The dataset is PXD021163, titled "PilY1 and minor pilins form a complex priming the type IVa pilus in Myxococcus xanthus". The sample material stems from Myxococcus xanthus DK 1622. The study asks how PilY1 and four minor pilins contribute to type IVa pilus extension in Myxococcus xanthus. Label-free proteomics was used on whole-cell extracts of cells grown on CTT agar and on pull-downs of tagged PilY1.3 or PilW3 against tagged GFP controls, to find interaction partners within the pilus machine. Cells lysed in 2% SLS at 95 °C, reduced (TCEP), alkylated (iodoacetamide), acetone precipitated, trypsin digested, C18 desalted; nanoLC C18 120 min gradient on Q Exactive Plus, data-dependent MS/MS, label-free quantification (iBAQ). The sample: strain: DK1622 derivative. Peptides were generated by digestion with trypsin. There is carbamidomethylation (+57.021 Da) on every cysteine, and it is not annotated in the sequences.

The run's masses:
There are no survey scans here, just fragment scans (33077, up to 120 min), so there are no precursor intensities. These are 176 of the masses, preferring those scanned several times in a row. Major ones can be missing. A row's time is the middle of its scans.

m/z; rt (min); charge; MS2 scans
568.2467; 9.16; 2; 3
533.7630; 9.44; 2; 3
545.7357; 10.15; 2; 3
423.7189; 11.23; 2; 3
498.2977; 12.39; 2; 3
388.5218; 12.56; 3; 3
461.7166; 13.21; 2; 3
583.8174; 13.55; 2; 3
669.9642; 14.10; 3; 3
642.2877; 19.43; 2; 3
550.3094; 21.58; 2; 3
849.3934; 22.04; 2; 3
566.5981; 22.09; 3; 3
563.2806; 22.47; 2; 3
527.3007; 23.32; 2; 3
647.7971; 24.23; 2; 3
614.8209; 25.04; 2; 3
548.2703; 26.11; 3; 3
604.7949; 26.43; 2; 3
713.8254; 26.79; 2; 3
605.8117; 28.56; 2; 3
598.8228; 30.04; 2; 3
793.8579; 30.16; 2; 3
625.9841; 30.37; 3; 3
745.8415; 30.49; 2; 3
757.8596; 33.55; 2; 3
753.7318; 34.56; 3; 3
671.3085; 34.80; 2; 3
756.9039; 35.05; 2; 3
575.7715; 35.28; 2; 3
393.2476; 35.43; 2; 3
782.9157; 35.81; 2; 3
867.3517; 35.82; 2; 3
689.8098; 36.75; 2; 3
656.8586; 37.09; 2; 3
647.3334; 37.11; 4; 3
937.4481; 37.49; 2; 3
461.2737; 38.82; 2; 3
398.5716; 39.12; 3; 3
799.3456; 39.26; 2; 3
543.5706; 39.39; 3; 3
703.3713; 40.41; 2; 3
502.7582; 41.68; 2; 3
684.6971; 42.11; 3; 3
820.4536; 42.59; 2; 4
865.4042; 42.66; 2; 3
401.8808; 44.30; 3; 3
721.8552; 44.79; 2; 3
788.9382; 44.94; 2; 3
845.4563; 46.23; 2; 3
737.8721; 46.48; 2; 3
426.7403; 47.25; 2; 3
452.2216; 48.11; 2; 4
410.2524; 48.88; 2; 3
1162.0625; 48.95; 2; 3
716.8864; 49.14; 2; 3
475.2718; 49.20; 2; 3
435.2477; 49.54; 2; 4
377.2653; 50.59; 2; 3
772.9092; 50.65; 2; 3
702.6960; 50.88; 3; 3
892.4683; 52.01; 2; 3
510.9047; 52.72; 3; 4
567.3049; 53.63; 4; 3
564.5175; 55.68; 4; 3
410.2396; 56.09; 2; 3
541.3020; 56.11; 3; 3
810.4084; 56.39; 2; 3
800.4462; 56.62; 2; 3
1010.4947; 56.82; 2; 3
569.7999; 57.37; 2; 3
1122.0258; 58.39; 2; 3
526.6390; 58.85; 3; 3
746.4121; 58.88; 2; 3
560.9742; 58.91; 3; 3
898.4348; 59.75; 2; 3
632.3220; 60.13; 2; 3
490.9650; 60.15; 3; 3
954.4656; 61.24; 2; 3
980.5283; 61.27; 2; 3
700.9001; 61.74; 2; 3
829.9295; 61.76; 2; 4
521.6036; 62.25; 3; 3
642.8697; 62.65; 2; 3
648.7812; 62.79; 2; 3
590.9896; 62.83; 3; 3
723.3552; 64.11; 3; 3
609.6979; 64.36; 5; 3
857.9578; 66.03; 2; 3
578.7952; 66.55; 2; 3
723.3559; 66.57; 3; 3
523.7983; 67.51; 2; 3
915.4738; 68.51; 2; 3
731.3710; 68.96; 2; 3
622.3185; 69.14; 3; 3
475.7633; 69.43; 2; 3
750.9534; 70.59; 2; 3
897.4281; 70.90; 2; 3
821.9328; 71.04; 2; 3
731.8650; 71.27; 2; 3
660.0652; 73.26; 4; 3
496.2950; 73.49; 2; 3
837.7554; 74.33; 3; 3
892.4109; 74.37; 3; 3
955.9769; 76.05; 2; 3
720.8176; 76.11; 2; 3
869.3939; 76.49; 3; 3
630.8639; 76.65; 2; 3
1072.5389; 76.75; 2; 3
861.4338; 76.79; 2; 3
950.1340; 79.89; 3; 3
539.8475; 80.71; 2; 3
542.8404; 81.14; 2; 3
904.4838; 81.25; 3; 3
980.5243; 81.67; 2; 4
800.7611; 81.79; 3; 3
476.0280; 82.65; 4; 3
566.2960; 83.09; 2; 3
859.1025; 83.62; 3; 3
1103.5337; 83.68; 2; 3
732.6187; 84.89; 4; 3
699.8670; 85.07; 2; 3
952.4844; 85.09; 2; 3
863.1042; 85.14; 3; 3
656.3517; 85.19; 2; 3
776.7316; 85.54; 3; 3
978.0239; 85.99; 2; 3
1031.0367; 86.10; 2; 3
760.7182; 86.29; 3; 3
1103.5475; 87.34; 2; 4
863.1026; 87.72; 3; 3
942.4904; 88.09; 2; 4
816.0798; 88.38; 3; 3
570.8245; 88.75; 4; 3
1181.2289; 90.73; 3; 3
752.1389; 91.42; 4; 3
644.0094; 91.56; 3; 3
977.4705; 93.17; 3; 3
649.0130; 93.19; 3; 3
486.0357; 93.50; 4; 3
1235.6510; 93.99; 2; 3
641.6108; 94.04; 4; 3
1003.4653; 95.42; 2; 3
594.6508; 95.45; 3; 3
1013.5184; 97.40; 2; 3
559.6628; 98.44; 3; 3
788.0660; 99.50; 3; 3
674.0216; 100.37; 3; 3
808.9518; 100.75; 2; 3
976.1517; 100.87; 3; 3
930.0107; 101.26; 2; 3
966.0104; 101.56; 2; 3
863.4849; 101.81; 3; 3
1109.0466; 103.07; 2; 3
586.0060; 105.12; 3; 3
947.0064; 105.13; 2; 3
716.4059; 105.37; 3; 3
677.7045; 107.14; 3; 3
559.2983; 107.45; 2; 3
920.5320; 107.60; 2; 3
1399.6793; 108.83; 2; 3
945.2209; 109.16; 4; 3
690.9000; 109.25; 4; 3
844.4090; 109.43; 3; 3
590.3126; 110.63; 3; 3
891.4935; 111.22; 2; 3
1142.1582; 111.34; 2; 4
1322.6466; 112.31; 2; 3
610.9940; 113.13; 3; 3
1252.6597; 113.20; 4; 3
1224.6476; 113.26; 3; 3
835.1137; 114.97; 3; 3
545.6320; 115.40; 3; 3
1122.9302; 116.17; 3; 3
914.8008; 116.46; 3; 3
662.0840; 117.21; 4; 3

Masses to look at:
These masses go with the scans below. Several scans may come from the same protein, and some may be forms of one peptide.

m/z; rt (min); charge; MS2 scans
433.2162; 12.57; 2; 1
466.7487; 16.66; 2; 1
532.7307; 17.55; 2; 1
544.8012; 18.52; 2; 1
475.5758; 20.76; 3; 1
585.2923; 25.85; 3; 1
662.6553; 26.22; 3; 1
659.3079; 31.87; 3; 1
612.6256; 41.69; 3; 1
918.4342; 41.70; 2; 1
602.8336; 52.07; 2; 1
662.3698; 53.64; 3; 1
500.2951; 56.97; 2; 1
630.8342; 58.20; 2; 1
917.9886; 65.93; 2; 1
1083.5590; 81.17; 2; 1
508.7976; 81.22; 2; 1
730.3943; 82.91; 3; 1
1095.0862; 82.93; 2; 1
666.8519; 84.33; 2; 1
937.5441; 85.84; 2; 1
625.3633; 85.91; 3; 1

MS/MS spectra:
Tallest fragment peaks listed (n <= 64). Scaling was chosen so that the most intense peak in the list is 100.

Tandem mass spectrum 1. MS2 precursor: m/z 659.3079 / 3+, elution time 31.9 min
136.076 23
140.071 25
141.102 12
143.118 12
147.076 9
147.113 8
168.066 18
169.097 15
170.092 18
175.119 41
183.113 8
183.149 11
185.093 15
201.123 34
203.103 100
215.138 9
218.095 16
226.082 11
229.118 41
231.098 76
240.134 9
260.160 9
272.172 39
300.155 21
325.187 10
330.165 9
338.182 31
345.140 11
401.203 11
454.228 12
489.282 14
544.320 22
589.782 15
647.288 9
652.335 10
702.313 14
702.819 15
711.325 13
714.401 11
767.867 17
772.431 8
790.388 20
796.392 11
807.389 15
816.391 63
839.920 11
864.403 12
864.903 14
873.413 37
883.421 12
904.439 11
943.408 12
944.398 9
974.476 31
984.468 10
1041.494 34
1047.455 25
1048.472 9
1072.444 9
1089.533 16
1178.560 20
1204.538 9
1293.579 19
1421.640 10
Candidate peptides:
#1 TENPIQDHGTSGSYNSLR: secure
Fragment assignments: {"136.076": "Imm-Y", "175.119": "y1", "183.113": "internal-SL-H2O", "201.123": "internal-SL", "203.103": "a2", "231.098": "b2", "325.187": "internal-NPI", "345.140": "b3", "454.228": "internal-ENPI", "489.282": "y4", "589.782": "y11++", "647.288": "y12++", "652.335": "y5", "702.313": "y13-H2O++", "702.819": "y13-NH3++", "711.325": "y13++", "767.867": "y14++", "796.392": "y7", "807.389": "y15-H2O++", "816.391": "y15++", "864.403": "y16-H2O++", "864.903": "y16-NH3++", "873.413": "y16++", "883.421": "y8", "984.468": "y9", "1041.494": "y10", "1178.560": "y11", "1293.579": "y12", "1421.640": "y13"}

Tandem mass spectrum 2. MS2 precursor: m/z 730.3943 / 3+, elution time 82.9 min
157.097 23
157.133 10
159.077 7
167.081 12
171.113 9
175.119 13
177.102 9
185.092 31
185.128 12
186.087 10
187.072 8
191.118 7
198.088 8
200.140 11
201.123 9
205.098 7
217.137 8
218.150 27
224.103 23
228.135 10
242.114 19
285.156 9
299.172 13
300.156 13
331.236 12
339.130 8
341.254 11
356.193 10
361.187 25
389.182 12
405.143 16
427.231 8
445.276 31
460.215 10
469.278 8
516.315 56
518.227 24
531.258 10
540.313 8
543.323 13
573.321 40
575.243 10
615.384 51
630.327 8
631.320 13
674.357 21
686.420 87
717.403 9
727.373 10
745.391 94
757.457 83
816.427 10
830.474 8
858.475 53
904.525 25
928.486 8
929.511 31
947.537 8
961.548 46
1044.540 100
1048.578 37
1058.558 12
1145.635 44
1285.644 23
Candidate peptides:
#1 KVLSDMAIADPSGFAAVANIAK: secure
Fragment assignments: {"157.097": "internal-PS-CO", "157.133": "internal-AI-CO", "159.077": "internal-AD-CO", "167.081": "internal-PS-H2O", "171.113": "internal-AV", "177.102": "internal-GF-CO", "185.092": "internal-PS", "185.128": "internal-AI", "186.087": "internal-AN", "187.072": "internal-AD", "200.140": "y2-H2O", "201.123": "y2-NH3", "205.098": "internal-GF", "218.150": "y2", "224.103": "internal-PSG-H2O", "228.135": "internal-NI", "242.114": "internal-PSG", "285.156": "internal-VAN", "299.172": "internal-ANI", "300.156": "internal-IAD", "331.236": "y3", "341.254": "b3", "356.193": "internal-AVAN", "389.182": "internal-PSGF", "405.143": "internal-SDMA", "445.276": "y4", "516.315": "y5", "531.258": "internal-PSGFAA", "573.321": "y12++", "615.384": "y6", "674.357": "b6", "686.420": "y7", "745.391": "b7", "757.457": "y8", "858.475": "b8", "904.525": "y9", "929.511": "b9", "961.548": "y10", "1044.540": "b10", "1048.578": "y11", "1145.635": "y12", "1285.644": "b13"}

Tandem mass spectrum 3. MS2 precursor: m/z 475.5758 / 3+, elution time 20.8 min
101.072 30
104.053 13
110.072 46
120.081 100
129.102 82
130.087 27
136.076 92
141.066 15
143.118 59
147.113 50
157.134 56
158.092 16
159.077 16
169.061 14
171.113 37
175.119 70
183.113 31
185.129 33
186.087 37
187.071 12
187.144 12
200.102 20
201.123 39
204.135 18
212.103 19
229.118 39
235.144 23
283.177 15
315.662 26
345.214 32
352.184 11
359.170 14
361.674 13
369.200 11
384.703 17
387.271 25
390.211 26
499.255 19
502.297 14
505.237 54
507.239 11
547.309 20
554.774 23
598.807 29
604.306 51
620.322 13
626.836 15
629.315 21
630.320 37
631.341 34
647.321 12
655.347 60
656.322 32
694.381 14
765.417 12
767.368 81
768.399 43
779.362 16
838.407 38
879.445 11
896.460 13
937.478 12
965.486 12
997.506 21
Candidate peptides:
#1 LDAQTQHEDIVR: secure
Fragment assignments: {"101.072": "Imm-Q", "110.072": "Imm-H", "158.092": "y1-NH3", "175.119": "y1", "201.123": "a2", "229.118": "b2", "384.703": "y6++", "387.271": "y3", "499.255": "y8++", "502.297": "y4", "554.774": "y9-NH3++", "598.807": "y10++", "631.341": "y5", "656.322": "y11++", "768.399": "y6", "896.460": "y7", "997.506": "y8"}

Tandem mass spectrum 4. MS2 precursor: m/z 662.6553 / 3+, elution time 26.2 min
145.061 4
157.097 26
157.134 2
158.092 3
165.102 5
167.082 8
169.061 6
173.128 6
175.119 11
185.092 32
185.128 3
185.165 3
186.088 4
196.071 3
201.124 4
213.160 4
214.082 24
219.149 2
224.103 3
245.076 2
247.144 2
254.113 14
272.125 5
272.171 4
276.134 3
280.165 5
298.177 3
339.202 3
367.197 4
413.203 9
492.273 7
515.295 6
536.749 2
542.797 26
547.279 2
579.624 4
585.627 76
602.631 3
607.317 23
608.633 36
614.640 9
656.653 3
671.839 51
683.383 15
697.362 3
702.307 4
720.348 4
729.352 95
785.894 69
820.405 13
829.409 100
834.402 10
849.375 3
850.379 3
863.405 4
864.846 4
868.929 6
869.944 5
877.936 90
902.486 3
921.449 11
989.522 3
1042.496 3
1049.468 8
Candidate peptides:
#1 GSSPSLDEETGSRPAPVSGR: secure
Fragment assignments: {"145.061": "b2", "157.097": "internal-SP-CO", "158.092": "y1-NH3", "167.082": "internal-SP-H2O", "173.128": "internal-SL-CO", "175.119": "y1", "185.092": "internal-SP", "201.124": "internal-SL", "214.082": "b3-H2O", "245.076": "internal-DE", "254.113": "internal-SSP-H2O", "272.125": "internal-SSP", "280.165": "internal-PSL-H2O", "298.177": "internal-PSL", "413.203": "internal-PSLD", "492.273": "y10++", "515.295": "y5", "542.797": "y11++", "585.627": "y17+++", "607.317": "y12++", "614.640": "y18+++", "656.653": "prec-H2O+++", "671.839": "y13++", "683.383": "y7", "720.348": "y14-H2O++", "729.352": "y14++", "785.894": "y15++", "820.405": "y16-H2O++", "829.409": "y16++", "834.402": "b17++", "868.929": "y17-H2O++", "877.936": "y17++", "921.449": "y18++"}

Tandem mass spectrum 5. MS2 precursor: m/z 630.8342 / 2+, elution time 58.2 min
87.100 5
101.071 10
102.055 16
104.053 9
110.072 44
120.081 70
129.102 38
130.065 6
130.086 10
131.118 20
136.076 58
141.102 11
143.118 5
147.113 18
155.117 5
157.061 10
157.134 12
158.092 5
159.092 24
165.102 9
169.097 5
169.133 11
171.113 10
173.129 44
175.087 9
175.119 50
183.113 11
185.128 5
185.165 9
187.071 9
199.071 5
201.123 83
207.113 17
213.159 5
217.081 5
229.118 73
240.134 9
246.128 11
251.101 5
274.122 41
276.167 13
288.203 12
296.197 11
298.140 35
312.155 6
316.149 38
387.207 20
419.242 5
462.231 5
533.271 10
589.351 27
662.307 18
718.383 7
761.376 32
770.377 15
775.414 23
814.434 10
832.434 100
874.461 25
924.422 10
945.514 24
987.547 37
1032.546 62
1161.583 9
Candidate peptides:
#1 VESLGGEGLMLR: secure
Fragment assignments: {"102.055": "Imm-E", "104.053": "Imm-M", "143.118": "internal-LG-CO", "158.092": "y1-NH3", "171.113": "internal-LG", "175.119": "y1", "187.071": "internal-GE", "199.071": "internal-ES-H2O", "201.123": "a2", "217.081": "internal-ES", "229.118": "b2", "288.203": "y2", "298.140": "b3-H2O", "316.149": "b3", "419.242": "y3", "589.351": "y5", "718.383": "y6", "775.414": "y7", "814.434": "y8-H2O", "832.434": "y8", "945.514": "y9", "1032.546": "y10", "1161.583": "y11"}

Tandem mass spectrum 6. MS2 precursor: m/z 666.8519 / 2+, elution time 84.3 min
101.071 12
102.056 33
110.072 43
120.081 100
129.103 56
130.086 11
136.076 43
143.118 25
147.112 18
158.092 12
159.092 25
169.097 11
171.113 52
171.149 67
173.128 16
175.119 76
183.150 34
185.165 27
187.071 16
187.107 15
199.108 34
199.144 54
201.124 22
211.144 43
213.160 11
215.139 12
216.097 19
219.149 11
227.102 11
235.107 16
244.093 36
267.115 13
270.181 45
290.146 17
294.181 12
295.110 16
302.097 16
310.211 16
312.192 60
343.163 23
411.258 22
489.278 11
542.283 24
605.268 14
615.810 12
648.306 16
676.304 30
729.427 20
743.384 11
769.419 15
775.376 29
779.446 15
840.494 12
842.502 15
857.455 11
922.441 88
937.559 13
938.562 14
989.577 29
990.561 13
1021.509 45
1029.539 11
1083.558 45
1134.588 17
Candidate peptides:
#1 TPLVFVAWEDR: secure
Fragment assignments: {"102.056": "Imm-E", "120.081": "Imm-F", "158.092": "y1-NH3", "159.092": "Imm-W", "171.113": "a2", "175.119": "y1", "199.108": "b2", "290.146": "y2", "294.181": "b3-H2O", "310.211": "internal-PLV", "312.192": "b3", "411.258": "b4", "605.268": "y4", "676.304": "y5", "775.376": "y6", "922.441": "y7", "1021.509": "y8", "1134.588": "y9"}

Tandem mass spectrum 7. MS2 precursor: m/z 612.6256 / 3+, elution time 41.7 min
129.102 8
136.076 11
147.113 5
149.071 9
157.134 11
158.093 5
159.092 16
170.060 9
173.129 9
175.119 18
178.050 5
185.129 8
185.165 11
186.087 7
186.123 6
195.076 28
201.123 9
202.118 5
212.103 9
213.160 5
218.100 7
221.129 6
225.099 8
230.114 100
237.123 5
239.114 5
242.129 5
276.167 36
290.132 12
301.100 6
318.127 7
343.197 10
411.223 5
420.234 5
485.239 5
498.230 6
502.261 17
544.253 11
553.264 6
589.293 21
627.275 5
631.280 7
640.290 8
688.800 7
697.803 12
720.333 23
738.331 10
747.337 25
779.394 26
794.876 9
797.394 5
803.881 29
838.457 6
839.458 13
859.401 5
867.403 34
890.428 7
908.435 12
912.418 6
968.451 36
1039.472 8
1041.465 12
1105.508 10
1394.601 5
Candidate peptides:
#1 TQIVDSSHTFMSPETR: secure
Fragment assignments: {"158.093": "y1-NH3", "175.119": "y1", "185.165": "internal-IV-CO", "202.118": "a2", "212.103": "b2-H2O", "213.160": "internal-IV", "225.099": "internal-SH", "230.114": "b2", "239.114": "internal-HT", "276.167": "y2", "343.197": "b3", "485.239": "b9++", "502.261": "y4", "544.253": "y9-H2O++", "553.264": "y9++", "589.293": "y5", "631.280": "y11-H2O++", "640.290": "y11++", "688.800": "y12-H2O++", "697.803": "y12++", "720.333": "y6", "738.331": "y13-H2O++", "747.337": "y13++", "794.876": "y14-H2O++", "803.881": "y14++", "859.401": "y15-NH3++", "867.403": "y7", "968.451": "y8", "1105.508": "y9", "1394.601": "y12"}

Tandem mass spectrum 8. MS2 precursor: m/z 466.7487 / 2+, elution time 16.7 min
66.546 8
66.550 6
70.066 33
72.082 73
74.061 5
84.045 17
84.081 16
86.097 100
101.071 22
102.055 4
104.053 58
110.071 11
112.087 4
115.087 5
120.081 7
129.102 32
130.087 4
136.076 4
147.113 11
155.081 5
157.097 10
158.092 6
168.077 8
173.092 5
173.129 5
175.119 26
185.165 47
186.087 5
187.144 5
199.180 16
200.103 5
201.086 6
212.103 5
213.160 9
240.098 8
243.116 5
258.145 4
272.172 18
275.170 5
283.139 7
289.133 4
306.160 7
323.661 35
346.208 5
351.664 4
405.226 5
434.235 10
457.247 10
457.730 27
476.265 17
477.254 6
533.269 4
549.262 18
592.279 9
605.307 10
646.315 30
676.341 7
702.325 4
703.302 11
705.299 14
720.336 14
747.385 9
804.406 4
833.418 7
Candidate peptides:
#1 VLQDMAQK: secure
Fragment assignments: {"72.082": "Imm-V", "84.045": "Imm-Q-NH3", "84.081": "Imm-K-NH3", "86.097": "Imm-L/I", "101.071": "Imm-Q", "104.053": "Imm-M", "129.102": "y1-H2O", "130.087": "y1-NH3", "147.113": "y1", "185.165": "a2", "200.103": "internal-AQ", "213.160": "b2", "258.145": "y2-NH3", "275.170": "y2", "346.208": "y3", "351.664": "y6-H2O++", "477.254": "y4", "592.279": "y5", "702.325": "y6-H2O", "703.302": "y6-NH3", "720.336": "y6", "833.418": "y7"}
Probable co-eluting peptide: QGAAEAVMR/2 at m/z 466.73, with y1 175.119, b2 186.087, y2 306.160, y3 405.226, y4 476.265, y5 605.307, y6 676.341, y7 747.385, y8 804.406

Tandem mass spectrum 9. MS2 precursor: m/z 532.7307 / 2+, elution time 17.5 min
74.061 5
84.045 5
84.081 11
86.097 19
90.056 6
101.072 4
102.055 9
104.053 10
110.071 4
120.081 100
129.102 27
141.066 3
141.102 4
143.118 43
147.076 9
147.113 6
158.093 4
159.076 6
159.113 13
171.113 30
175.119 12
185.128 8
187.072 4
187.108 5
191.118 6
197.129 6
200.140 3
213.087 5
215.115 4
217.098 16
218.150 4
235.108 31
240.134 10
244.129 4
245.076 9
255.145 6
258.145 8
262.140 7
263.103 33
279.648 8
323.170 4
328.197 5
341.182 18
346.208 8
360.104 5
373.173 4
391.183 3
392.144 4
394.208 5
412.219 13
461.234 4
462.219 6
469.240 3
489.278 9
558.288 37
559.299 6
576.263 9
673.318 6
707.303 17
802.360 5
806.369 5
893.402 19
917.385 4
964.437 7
Candidate peptides:
#1 FDEDPDKAGA: secure
Fragment assignments: {"84.045": "Imm-E-H2O", "84.081": "Imm-K-NH3", "90.056": "y1", "102.055": "Imm-E", "120.081": "Imm-F", "147.076": "y2", "235.108": "a2", "263.103": "b2", "279.648": "y6++", "328.197": "y4-H2O", "341.182": "internal-PDK", "346.208": "y4", "360.104": "internal-DED", "392.144": "b3", "412.219": "internal-PDKA", "461.234": "y5", "469.240": "internal-PDKAG", "558.288": "y6", "673.318": "y7", "802.360": "y8", "917.385": "y9"}

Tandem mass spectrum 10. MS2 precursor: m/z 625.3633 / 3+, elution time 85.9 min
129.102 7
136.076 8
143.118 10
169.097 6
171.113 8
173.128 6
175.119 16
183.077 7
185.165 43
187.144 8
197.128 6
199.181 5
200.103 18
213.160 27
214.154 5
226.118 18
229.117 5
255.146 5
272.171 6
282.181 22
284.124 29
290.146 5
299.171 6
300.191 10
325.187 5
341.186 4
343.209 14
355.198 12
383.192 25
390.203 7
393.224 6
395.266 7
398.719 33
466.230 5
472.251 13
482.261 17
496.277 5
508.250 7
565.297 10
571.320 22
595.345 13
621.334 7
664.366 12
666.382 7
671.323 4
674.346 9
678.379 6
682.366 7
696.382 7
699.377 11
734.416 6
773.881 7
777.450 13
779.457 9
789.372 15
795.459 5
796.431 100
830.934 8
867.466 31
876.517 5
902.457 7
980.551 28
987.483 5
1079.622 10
Candidate peptides:
#1 LVSIPADVVLAPQVEAPR: secure
Fragment assignments: {"169.097": "internal-PA", "175.119": "y1", "185.165": "a2", "213.160": "b2", "226.118": "internal-PQ", "229.117": "internal-VE", "255.146": "y2-NH3", "272.171": "y2", "282.181": "b3-H2O", "284.124": "internal-PAD", "300.191": "b3", "325.187": "internal-PQV", "341.186": "y6-H2O++", "343.209": "y3", "383.192": "internal-PADV", "390.203": "y7-NH3++", "395.266": "b4-H2O", "398.719": "y7++", "472.251": "y4", "482.261": "y9-NH3++", "571.320": "y5", "595.345": "internal-PADVVL", "678.379": "b7-H2O", "699.377": "y6", "777.450": "b8-H2O", "795.459": "b8", "796.431": "y7", "867.466": "y8", "876.517": "b9-H2O", "980.551": "y9", "1079.622": "y10"}

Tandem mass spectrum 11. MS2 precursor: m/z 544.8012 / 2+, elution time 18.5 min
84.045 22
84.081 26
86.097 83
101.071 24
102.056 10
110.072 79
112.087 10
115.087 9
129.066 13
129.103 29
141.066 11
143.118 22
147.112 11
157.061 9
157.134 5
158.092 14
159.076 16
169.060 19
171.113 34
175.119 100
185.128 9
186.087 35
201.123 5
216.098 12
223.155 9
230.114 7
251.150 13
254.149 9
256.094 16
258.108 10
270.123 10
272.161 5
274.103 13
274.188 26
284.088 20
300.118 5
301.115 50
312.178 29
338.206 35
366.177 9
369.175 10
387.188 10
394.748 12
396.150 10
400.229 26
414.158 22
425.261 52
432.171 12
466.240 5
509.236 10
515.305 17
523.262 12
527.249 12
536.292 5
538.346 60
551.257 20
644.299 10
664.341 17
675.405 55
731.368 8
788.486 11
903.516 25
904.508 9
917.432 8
Candidate peptides:
#1 GQDLHIIHR: secure
Fragment assignments: {"84.045": "Imm-Q-NH3", "86.097": "Imm-L/I", "101.071": "Imm-Q", "110.072": "Imm-H", "112.087": "Imm-R-NH3", "158.092": "a2", "169.060": "b2-NH3", "175.119": "y1", "186.087": "b2", "223.155": "internal-LH-CO", "251.150": "internal-LH", "284.088": "b3-NH3", "301.115": "b3", "312.178": "y2", "338.206": "y5++", "366.177": "internal-DLH", "394.748": "y6++", "425.261": "y3", "523.262": "a5", "536.292": "prec-NH3++", "538.346": "y4", "551.257": "b5", "664.341": "b6", "675.405": "y5", "788.486": "y6", "903.516": "y7"}

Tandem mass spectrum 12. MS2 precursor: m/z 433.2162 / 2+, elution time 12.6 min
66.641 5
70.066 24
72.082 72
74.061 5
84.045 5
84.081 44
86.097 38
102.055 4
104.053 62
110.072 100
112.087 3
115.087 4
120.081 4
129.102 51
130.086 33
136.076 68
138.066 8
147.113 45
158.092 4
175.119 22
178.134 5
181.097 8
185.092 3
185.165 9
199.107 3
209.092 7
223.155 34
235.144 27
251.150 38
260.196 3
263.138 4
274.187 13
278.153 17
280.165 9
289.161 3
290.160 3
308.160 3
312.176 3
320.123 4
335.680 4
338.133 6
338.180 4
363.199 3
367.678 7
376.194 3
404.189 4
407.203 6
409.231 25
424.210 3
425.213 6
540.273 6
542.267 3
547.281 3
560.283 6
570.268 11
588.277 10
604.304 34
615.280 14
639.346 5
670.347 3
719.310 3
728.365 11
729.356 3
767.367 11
Candidate peptides:
#1 HLSSYMK: secure
Fragment assignments: {"84.081": "Imm-K-NH3", "86.097": "Imm-L/I", "104.053": "Imm-M", "110.072": "Imm-H", "129.102": "y1-H2O", "130.086": "y1-NH3", "136.076": "Imm-Y", "147.113": "y1", "223.155": "a2", "251.150": "b2", "278.153": "y2", "320.123": "internal-SSY-H2O", "338.133": "internal-SSY", "338.180": "b3", "407.203": "b4-H2O", "424.210": "prec-H2O++", "425.213": "b4", "560.283": "a5", "570.268": "b5-H2O", "588.277": "b5", "615.280": "y5", "728.365": "y6"}

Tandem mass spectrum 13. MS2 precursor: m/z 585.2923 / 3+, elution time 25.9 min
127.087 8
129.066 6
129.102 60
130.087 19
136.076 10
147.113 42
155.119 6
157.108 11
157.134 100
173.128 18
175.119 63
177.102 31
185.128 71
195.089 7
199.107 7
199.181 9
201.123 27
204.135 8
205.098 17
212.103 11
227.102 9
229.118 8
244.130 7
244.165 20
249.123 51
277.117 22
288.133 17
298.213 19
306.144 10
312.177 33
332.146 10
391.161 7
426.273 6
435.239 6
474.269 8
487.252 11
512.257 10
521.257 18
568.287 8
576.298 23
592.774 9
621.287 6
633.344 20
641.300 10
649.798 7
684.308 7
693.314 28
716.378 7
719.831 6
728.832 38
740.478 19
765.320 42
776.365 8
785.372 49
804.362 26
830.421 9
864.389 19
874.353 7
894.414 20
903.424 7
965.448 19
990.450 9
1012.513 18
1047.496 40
Candidate peptides:
#1 ALLASGGHGSVYEAEHR: secure
Fragment assignments: {"136.076": "Imm-Y", "157.108": "y1-H2O", "157.134": "a2", "175.119": "y1", "185.128": "b2", "195.089": "internal-GH", "244.130": "internal-GSV", "298.213": "b3", "312.177": "y2", "512.257": "y4", "592.774": "y10++", "621.287": "y11++", "641.300": "y5", "649.798": "y12++", "684.308": "y13-H2O++", "693.314": "y13++", "719.831": "y14-H2O++", "728.832": "y14++", "776.365": "y15-H2O++", "785.372": "y15++", "804.362": "y6", "903.424": "y7", "1047.496": "y9"}

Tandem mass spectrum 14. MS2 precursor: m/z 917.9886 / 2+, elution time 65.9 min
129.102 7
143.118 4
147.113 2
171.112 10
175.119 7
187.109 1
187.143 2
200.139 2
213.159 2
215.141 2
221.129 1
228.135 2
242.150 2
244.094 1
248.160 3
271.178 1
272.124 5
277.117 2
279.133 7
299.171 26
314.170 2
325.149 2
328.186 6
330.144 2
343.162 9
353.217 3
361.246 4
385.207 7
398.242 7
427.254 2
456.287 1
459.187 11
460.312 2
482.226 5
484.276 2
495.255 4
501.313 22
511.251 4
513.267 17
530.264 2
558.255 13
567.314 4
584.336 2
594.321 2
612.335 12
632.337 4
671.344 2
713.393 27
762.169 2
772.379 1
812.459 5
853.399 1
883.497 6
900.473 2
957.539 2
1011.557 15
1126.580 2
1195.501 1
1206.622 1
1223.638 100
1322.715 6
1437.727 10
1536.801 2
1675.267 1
Candidate peptides:
#1 GLQVDVPDGAAVPDGAVVR: secure
Fragment assignments: {"143.118": "a2", "171.112": "b2", "175.119": "y1", "200.139": "internal-QV-CO", "228.135": "internal-QV", "242.150": "internal-LQ", "244.094": "internal-DGA", "271.178": "a3", "299.171": "b3", "314.170": "internal-VDV", "343.162": "internal-QVD", "398.242": "b4", "495.255": "b5-H2O", "501.313": "y5", "511.251": "internal-PDGAAV", "513.267": "b5", "584.336": "a6", "594.321": "b6-H2O", "612.335": "b6", "713.393": "y7", "812.459": "y8", "883.497": "y9", "1011.557": "y11", "1126.580": "y12", "1223.638": "y13", "1322.715": "y14", "1437.727": "y15", "1536.801": "y16"}

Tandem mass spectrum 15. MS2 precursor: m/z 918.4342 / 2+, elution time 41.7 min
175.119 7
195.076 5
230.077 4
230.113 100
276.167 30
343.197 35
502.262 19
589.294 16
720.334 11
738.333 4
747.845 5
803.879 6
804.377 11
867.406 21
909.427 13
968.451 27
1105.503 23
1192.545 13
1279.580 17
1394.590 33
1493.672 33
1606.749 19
The same neutral mass as scan 7, at another charge and at about the same time. Shared peaks include scan 7's y4, y5, y6, y7, y8, y9, y12 and y14++.
Candidate peptides:
#1 TQIVDSSHTFMSPETR: secure
Fragment assignments: {"175.119": "y1", "230.113": "b2", "276.167": "y2", "343.197": "b3", "502.262": "y4", "589.294": "y5", "720.334": "y6", "738.333": "y13-H2O++", "803.879": "y14++", "804.377": "y14++ 13C", "867.406": "y7", "909.427": "prec-H2O++", "968.451": "y8", "1105.503": "y9", "1192.545": "y10", "1279.580": "y11", "1394.590": "y12", "1493.672": "y13", "1606.749": "y14"}

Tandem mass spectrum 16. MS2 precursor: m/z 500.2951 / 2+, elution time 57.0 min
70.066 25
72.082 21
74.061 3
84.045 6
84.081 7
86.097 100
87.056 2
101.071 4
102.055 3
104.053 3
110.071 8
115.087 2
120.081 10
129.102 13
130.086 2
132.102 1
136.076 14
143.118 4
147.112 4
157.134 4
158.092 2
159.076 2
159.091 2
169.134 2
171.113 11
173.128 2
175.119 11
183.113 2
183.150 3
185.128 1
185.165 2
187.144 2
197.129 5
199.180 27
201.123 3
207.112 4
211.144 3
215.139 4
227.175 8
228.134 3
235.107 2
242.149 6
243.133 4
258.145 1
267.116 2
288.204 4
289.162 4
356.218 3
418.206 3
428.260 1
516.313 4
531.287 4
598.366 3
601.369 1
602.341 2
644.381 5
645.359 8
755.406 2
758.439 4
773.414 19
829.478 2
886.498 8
Candidate peptides:
#1 LGALEVELR: secure
Fragment assignments: {"72.082": "Imm-V", "84.045": "Imm-E-H2O", "86.097": "Imm-L/I", "102.055": "Imm-E", "143.118": "a2", "157.134": "internal-AL-CO", "158.092": "y1-NH3", "171.113": "b2", "175.119": "y1", "185.128": "internal-AL", "215.139": "internal-LE-CO", "242.149": "b3", "243.133": "internal-LE", "288.204": "y2", "516.313": "y4", "645.359": "y5", "758.439": "y6", "829.478": "y7", "886.498": "y8"}

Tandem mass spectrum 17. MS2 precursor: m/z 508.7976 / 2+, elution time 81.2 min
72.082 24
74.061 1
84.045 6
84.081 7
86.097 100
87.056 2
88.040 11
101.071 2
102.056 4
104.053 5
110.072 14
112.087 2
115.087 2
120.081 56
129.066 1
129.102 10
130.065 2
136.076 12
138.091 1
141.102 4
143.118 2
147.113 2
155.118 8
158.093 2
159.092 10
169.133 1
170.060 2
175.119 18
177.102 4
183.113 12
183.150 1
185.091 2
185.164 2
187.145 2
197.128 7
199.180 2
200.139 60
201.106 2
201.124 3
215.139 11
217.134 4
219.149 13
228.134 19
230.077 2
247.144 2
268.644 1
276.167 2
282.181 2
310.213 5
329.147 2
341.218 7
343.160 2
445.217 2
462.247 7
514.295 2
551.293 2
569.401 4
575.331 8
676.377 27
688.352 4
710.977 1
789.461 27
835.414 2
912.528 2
Candidate peptides:
#1 NLLTLWTR: secure
Fragment assignments: {"74.061": "Imm-T", "86.097": "Imm-L/I", "87.056": "a1", "112.087": "Imm-R-NH3", "158.093": "y1-NH3", "159.092": "Imm-W", "175.119": "y1", "187.145": "internal-LT-CO", "197.128": "internal-LT-H2O", "200.139": "a2", "215.139": "internal-LT", "228.134": "b2", "276.167": "y2", "341.218": "b3", "445.217": "y3-NH3", "462.247": "y3", "575.331": "y4", "676.377": "y5", "789.461": "y6"}

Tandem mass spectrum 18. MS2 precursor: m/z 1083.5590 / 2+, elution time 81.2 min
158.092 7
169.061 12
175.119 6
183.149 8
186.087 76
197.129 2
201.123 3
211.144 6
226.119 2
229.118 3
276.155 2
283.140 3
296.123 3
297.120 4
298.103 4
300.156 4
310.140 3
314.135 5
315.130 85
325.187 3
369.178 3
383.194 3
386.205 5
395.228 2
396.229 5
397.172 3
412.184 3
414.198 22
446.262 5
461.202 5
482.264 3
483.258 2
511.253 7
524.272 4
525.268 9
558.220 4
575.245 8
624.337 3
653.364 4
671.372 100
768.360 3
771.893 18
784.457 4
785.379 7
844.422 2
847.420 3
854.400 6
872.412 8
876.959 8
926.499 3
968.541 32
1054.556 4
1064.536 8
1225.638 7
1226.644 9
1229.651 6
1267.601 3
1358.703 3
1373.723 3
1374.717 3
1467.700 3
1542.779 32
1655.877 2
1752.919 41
Candidate peptides:
#1 NAEVPLPSEFNPSIPQGLEK: secure
Fragment assignments: {"158.092": "a2", "169.061": "b2-NH3", "183.149": "internal-PL-CO", "186.087": "b2", "197.129": "internal-VP", "201.123": "internal-SI", "211.144": "internal-PL", "226.119": "internal-PQ", "229.118": "internal-EV", "276.155": "y2", "283.140": "internal-PQG", "296.123": "internal-PSE-H2O", "297.120": "b3-H2O", "298.103": "b3-NH3", "300.156": "internal-AEV", "314.135": "internal-PSE", "315.130": "b3", "386.205": "a4", "395.228": "internal-PLPS", "397.172": "b4-NH3", "414.198": "b4", "446.262": "y4", "461.202": "internal-PSEF", "483.258": "a5", "511.253": "b5", "524.272": "internal-PLPSE", "525.268": "internal-PQGLE", "575.245": "internal-PSEFN", "624.337": "b6", "653.364": "y6-H2O", "671.372": "y6", "771.893": "y14++", "784.457": "y7", "876.959": "y16++", "926.499": "y17++", "968.541": "y9", "1229.651": "y11", "1358.703": "y12", "1542.779": "y14", "1655.877": "y15", "1752.919": "y16"}

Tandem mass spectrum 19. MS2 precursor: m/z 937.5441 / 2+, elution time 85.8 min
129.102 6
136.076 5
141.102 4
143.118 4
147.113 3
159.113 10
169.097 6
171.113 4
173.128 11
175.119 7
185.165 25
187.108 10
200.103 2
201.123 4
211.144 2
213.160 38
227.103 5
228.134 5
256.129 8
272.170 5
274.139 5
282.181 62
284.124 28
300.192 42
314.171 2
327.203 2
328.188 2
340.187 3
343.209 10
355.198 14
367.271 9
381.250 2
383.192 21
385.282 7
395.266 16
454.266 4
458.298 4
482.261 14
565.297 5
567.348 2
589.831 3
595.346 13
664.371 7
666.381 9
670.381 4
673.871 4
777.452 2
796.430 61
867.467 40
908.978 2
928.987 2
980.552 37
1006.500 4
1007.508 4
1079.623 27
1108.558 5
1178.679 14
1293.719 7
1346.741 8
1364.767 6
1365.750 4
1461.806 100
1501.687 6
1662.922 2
The same neutral mass as scan 10, at another charge and at about the same time. Recurring here: that scan's b3, y1, y2, y3, y7, y8, y9 and y10.
Candidate peptides:
#1 LVSIPADVVLAPQVEAPR: secure
Fragment assignments: {"141.102": "internal-PA-CO", "159.113": "internal-VS-CO", "169.097": "internal-PA", "173.128": "internal-SI-CO", "175.119": "y1", "185.165": "a2", "187.108": "internal-VS", "201.123": "internal-SI", "211.144": "internal-IP", "213.160": "b2", "228.134": "internal-QV", "272.170": "y2", "282.181": "b3-H2O", "284.124": "internal-PAD", "300.192": "b3", "314.171": "internal-DVV", "343.209": "y3", "381.250": "internal-VLAP", "383.192": "internal-PADV", "395.266": "b4-H2O", "482.261": "internal-PADVV", "595.346": "internal-PADVVL", "673.871": "y13-H2O++", "777.452": "b8-H2O", "796.430": "y7", "867.467": "y8", "980.552": "y9", "1079.623": "y10", "1178.679": "y11", "1293.719": "y12", "1346.741": "y13-H2O", "1461.806": "y14"}

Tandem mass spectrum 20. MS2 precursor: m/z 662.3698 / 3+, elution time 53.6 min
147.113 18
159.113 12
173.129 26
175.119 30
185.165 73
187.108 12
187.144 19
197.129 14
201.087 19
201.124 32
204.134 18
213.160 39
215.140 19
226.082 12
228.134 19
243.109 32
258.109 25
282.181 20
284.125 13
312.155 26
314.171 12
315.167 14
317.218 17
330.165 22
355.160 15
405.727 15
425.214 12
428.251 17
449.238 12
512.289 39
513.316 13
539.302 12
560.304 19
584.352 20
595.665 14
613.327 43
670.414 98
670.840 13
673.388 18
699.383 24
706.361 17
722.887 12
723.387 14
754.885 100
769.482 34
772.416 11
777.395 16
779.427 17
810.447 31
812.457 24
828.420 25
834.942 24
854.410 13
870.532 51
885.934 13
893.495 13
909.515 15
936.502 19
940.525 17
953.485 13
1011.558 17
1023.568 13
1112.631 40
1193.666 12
Candidate peptides:
#1 ISVQLNHANVVHINELGK: secure
Fragment assignments: {"147.113": "y1", "159.113": "y3++", "173.129": "a2", "187.108": "y2-NH3", "201.124": "b2", "204.134": "y2", "282.181": "b3-H2O", "315.167": "internal-SVQ", "317.218": "y3", "405.727": "y7++", "428.251": "b4", "560.304": "y5", "595.665": "y16+++", "673.388": "y6", "722.887": "y13++", "723.387": "y13++ 13C", "779.427": "y14++", "810.447": "y7", "834.942": "b15++", "909.515": "y8", "936.502": "y17++", "1193.666": "y11"}
Probable co-eluting peptide: IVNQTVPLALEK/2 at m/z 662.90, with b2 213.160, y6 670.414, y7 769.482, y8 870.532, y10 1112.631

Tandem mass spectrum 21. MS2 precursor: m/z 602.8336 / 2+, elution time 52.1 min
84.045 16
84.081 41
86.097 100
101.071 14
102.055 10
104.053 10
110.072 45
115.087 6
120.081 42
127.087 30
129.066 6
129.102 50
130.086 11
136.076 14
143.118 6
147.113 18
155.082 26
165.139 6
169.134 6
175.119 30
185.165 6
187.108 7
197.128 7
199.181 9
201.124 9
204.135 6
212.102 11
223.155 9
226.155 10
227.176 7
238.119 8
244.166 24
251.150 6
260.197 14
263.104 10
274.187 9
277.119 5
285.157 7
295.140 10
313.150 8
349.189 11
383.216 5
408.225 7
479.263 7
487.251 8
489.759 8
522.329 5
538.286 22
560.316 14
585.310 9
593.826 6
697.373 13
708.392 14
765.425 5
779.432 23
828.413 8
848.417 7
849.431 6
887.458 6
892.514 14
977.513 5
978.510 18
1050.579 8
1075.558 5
Candidate peptides:
#1 GPGTLAGEYVLK: secure
Fragment assignments: {"84.045": "Imm-E-H2O", "84.081": "Imm-K-NH3", "86.097": "Imm-L/I", "102.055": "Imm-E", "127.087": "a2", "129.102": "y1-H2O", "130.086": "y1-NH3", "136.076": "Imm-Y", "147.113": "y1", "155.082": "b2", "212.102": "b3", "260.197": "y2", "285.157": "a4", "295.140": "b4-H2O", "313.150": "b4", "408.225": "b5-H2O", "479.263": "b6-H2O", "522.329": "y4", "593.826": "prec-H2O++", "708.392": "y6", "779.432": "y7", "892.514": "y8", "1050.579": "y10"}

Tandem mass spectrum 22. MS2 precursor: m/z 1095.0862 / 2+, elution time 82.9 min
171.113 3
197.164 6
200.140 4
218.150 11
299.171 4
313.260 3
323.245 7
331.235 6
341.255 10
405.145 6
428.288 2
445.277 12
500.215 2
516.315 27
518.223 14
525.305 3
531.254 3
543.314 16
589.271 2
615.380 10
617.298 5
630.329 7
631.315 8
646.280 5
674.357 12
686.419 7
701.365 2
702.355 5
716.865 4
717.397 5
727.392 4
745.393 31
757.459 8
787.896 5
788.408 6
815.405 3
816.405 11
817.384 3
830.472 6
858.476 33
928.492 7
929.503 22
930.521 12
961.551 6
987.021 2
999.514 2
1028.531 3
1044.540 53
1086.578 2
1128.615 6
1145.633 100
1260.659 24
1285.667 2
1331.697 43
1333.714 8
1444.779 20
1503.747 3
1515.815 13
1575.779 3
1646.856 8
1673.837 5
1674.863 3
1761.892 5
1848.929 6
Same neutral mass as scan 2, at another charge and at about the same time. Shared peaks include that scan's y3, y4, y5, y6, y7, y8, y10 and y12.
Candidate peptides:
#1 KVLSDMAIADPSGFAAVANIAK: secure
Fragment assignments: {"171.113": "internal-AV", "200.140": "y2-H2O", "218.150": "y2", "299.171": "internal-ANI", "313.260": "a3", "323.245": "b3-H2O", "331.235": "y3", "341.255": "b3", "405.145": "internal-SDMA", "428.288": "b4", "445.277": "y4", "516.315": "y5", "525.305": "b5-H2O", "531.254": "internal-PSGFAA", "543.314": "b5", "615.380": "y6", "674.357": "b6", "686.419": "y7", "716.865": "b14++", "717.397": "a7", "745.393": "b7", "757.459": "y8", "787.896": "b16++", "858.476": "b8", "929.503": "b9", "961.551": "y10", "1044.540": "b10", "1086.578": "prec-NH3++", "1128.615": "y12-NH3", "1145.633": "y12", "1260.659": "y13", "1331.697": "y14", "1444.779": "y15", "1503.747": "b15", "1515.815": "y16", "1646.856": "y17", "1761.892": "y18", "1848.929": "y19"}

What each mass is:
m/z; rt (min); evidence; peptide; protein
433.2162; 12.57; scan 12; HLSSYMK; Serine/threonine protein kinase (Q1D3A7)
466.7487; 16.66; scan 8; VLQDMAQK; Serine/threonine protein kinase (Q1DDT2)
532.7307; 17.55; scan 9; FDEDPDKAGA; Phosphoribosyl transferase domain protein (Q1DDD8)
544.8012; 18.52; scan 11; GQDLHIIHR; Serine/threonine protein kinase (Q1D3A7)
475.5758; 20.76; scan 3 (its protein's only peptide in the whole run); LDAQTQHEDIVR; ER-bound oxygenase mpaB/mpaB'/Rubber oxygenase catalytic domain-containing protein (Q1DEF6) (rests on one peptide)
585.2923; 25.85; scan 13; ALLASGGHGSVYEAEHR; Serine/threonine protein kinase (Q1DDT2)
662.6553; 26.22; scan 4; GSSPSLDEETGSRPAPVSGR; Serine/threonine protein kinase (Q1D3A7)
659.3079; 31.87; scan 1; TENPIQDHGTSGSYNSLR; Serine/threonine protein kinase (Q1D3A7)
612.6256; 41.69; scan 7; TQIVDSSHTFMSPETR; Serine/threonine protein kinase (Q1D3A7)
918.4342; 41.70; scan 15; TQIVDSSHTFMSPETR; Serine/threonine protein kinase (Q1D3A7)
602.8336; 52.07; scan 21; GPGTLAGEYVLK; Serine/threonine protein kinase (Q1DDT2)
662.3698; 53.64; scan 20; ISVQLNHANVVHINELGK; Serine/threonine protein kinase (Q1D3A7)
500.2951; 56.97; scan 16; LGALEVELR; DNA ligase, ATP-dependent (Q1DEP0)
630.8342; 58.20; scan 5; VESLGGEGLMLR; DNA ligase, ATP-dependent (Q1DEP0)
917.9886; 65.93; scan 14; GLQVDVPDGAAVPDGAVVR; ABC transporter substrate-binding protein (Q1D039)
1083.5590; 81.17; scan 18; NAEVPLPSEFNPSIPQGLEK; Serine/threonine protein kinase (Q1D3A7)
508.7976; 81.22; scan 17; NLLTLWTR; ABC transporter substrate-binding protein (Q1D039)
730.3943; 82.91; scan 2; KVLSDMAIADPSGFAAVANIAK; rplT
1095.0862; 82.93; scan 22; KVLSDMAIADPSGFAAVANIAK; rplT
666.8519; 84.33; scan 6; TPLVFVAWEDR; ABC transporter substrate-binding protein (Q1D039)
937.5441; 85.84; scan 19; LVSIPADVVLAPQVEAPR; Phosphoribosyl transferase domain protein (Q1DDD8)
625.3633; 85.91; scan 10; LVSIPADVVLAPQVEAPR; Phosphoribosyl transferase domain protein (Q1DDD8)

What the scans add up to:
- Scans 1, 4, 7, 11, 12, 15, 18 and 20: 7 peptides of Serine/threonine protein kinase (MXAN_4700, Q1D3A7). These scans cover residues 64-81, 139-147, 238-257, 296-302, 393-408, 424-441 and 489-508 of its 941 residues.
- Scans 5 and 16: 2 peptides of DNA ligase, ATP-dependent (MXAN_0615, Q1DEP0). These scans cover residues 240-251 and 292-300 of its 357 residues.
- Scans 6, 14 and 17: 3 peptides of ABC transporter substrate-binding protein (MXAN_5847, Q1D039). These scans cover residues 201-211 and 426-452 of its 460 residues.
- Scans 8, 13 and 21: 3 peptides of Serine/threonine protein kinase (MXAN_0930, Q1DDT2). These scans cover residues 37-65 and 402-409 of its 473 residues.
- Scans 9, 10 and 19: 2 peptides of Phosphoribosyl transferase domain protein (MXAN_1075, Q1DDD8). These scans cover residues 48-65 and 238-247 of its 247 residues.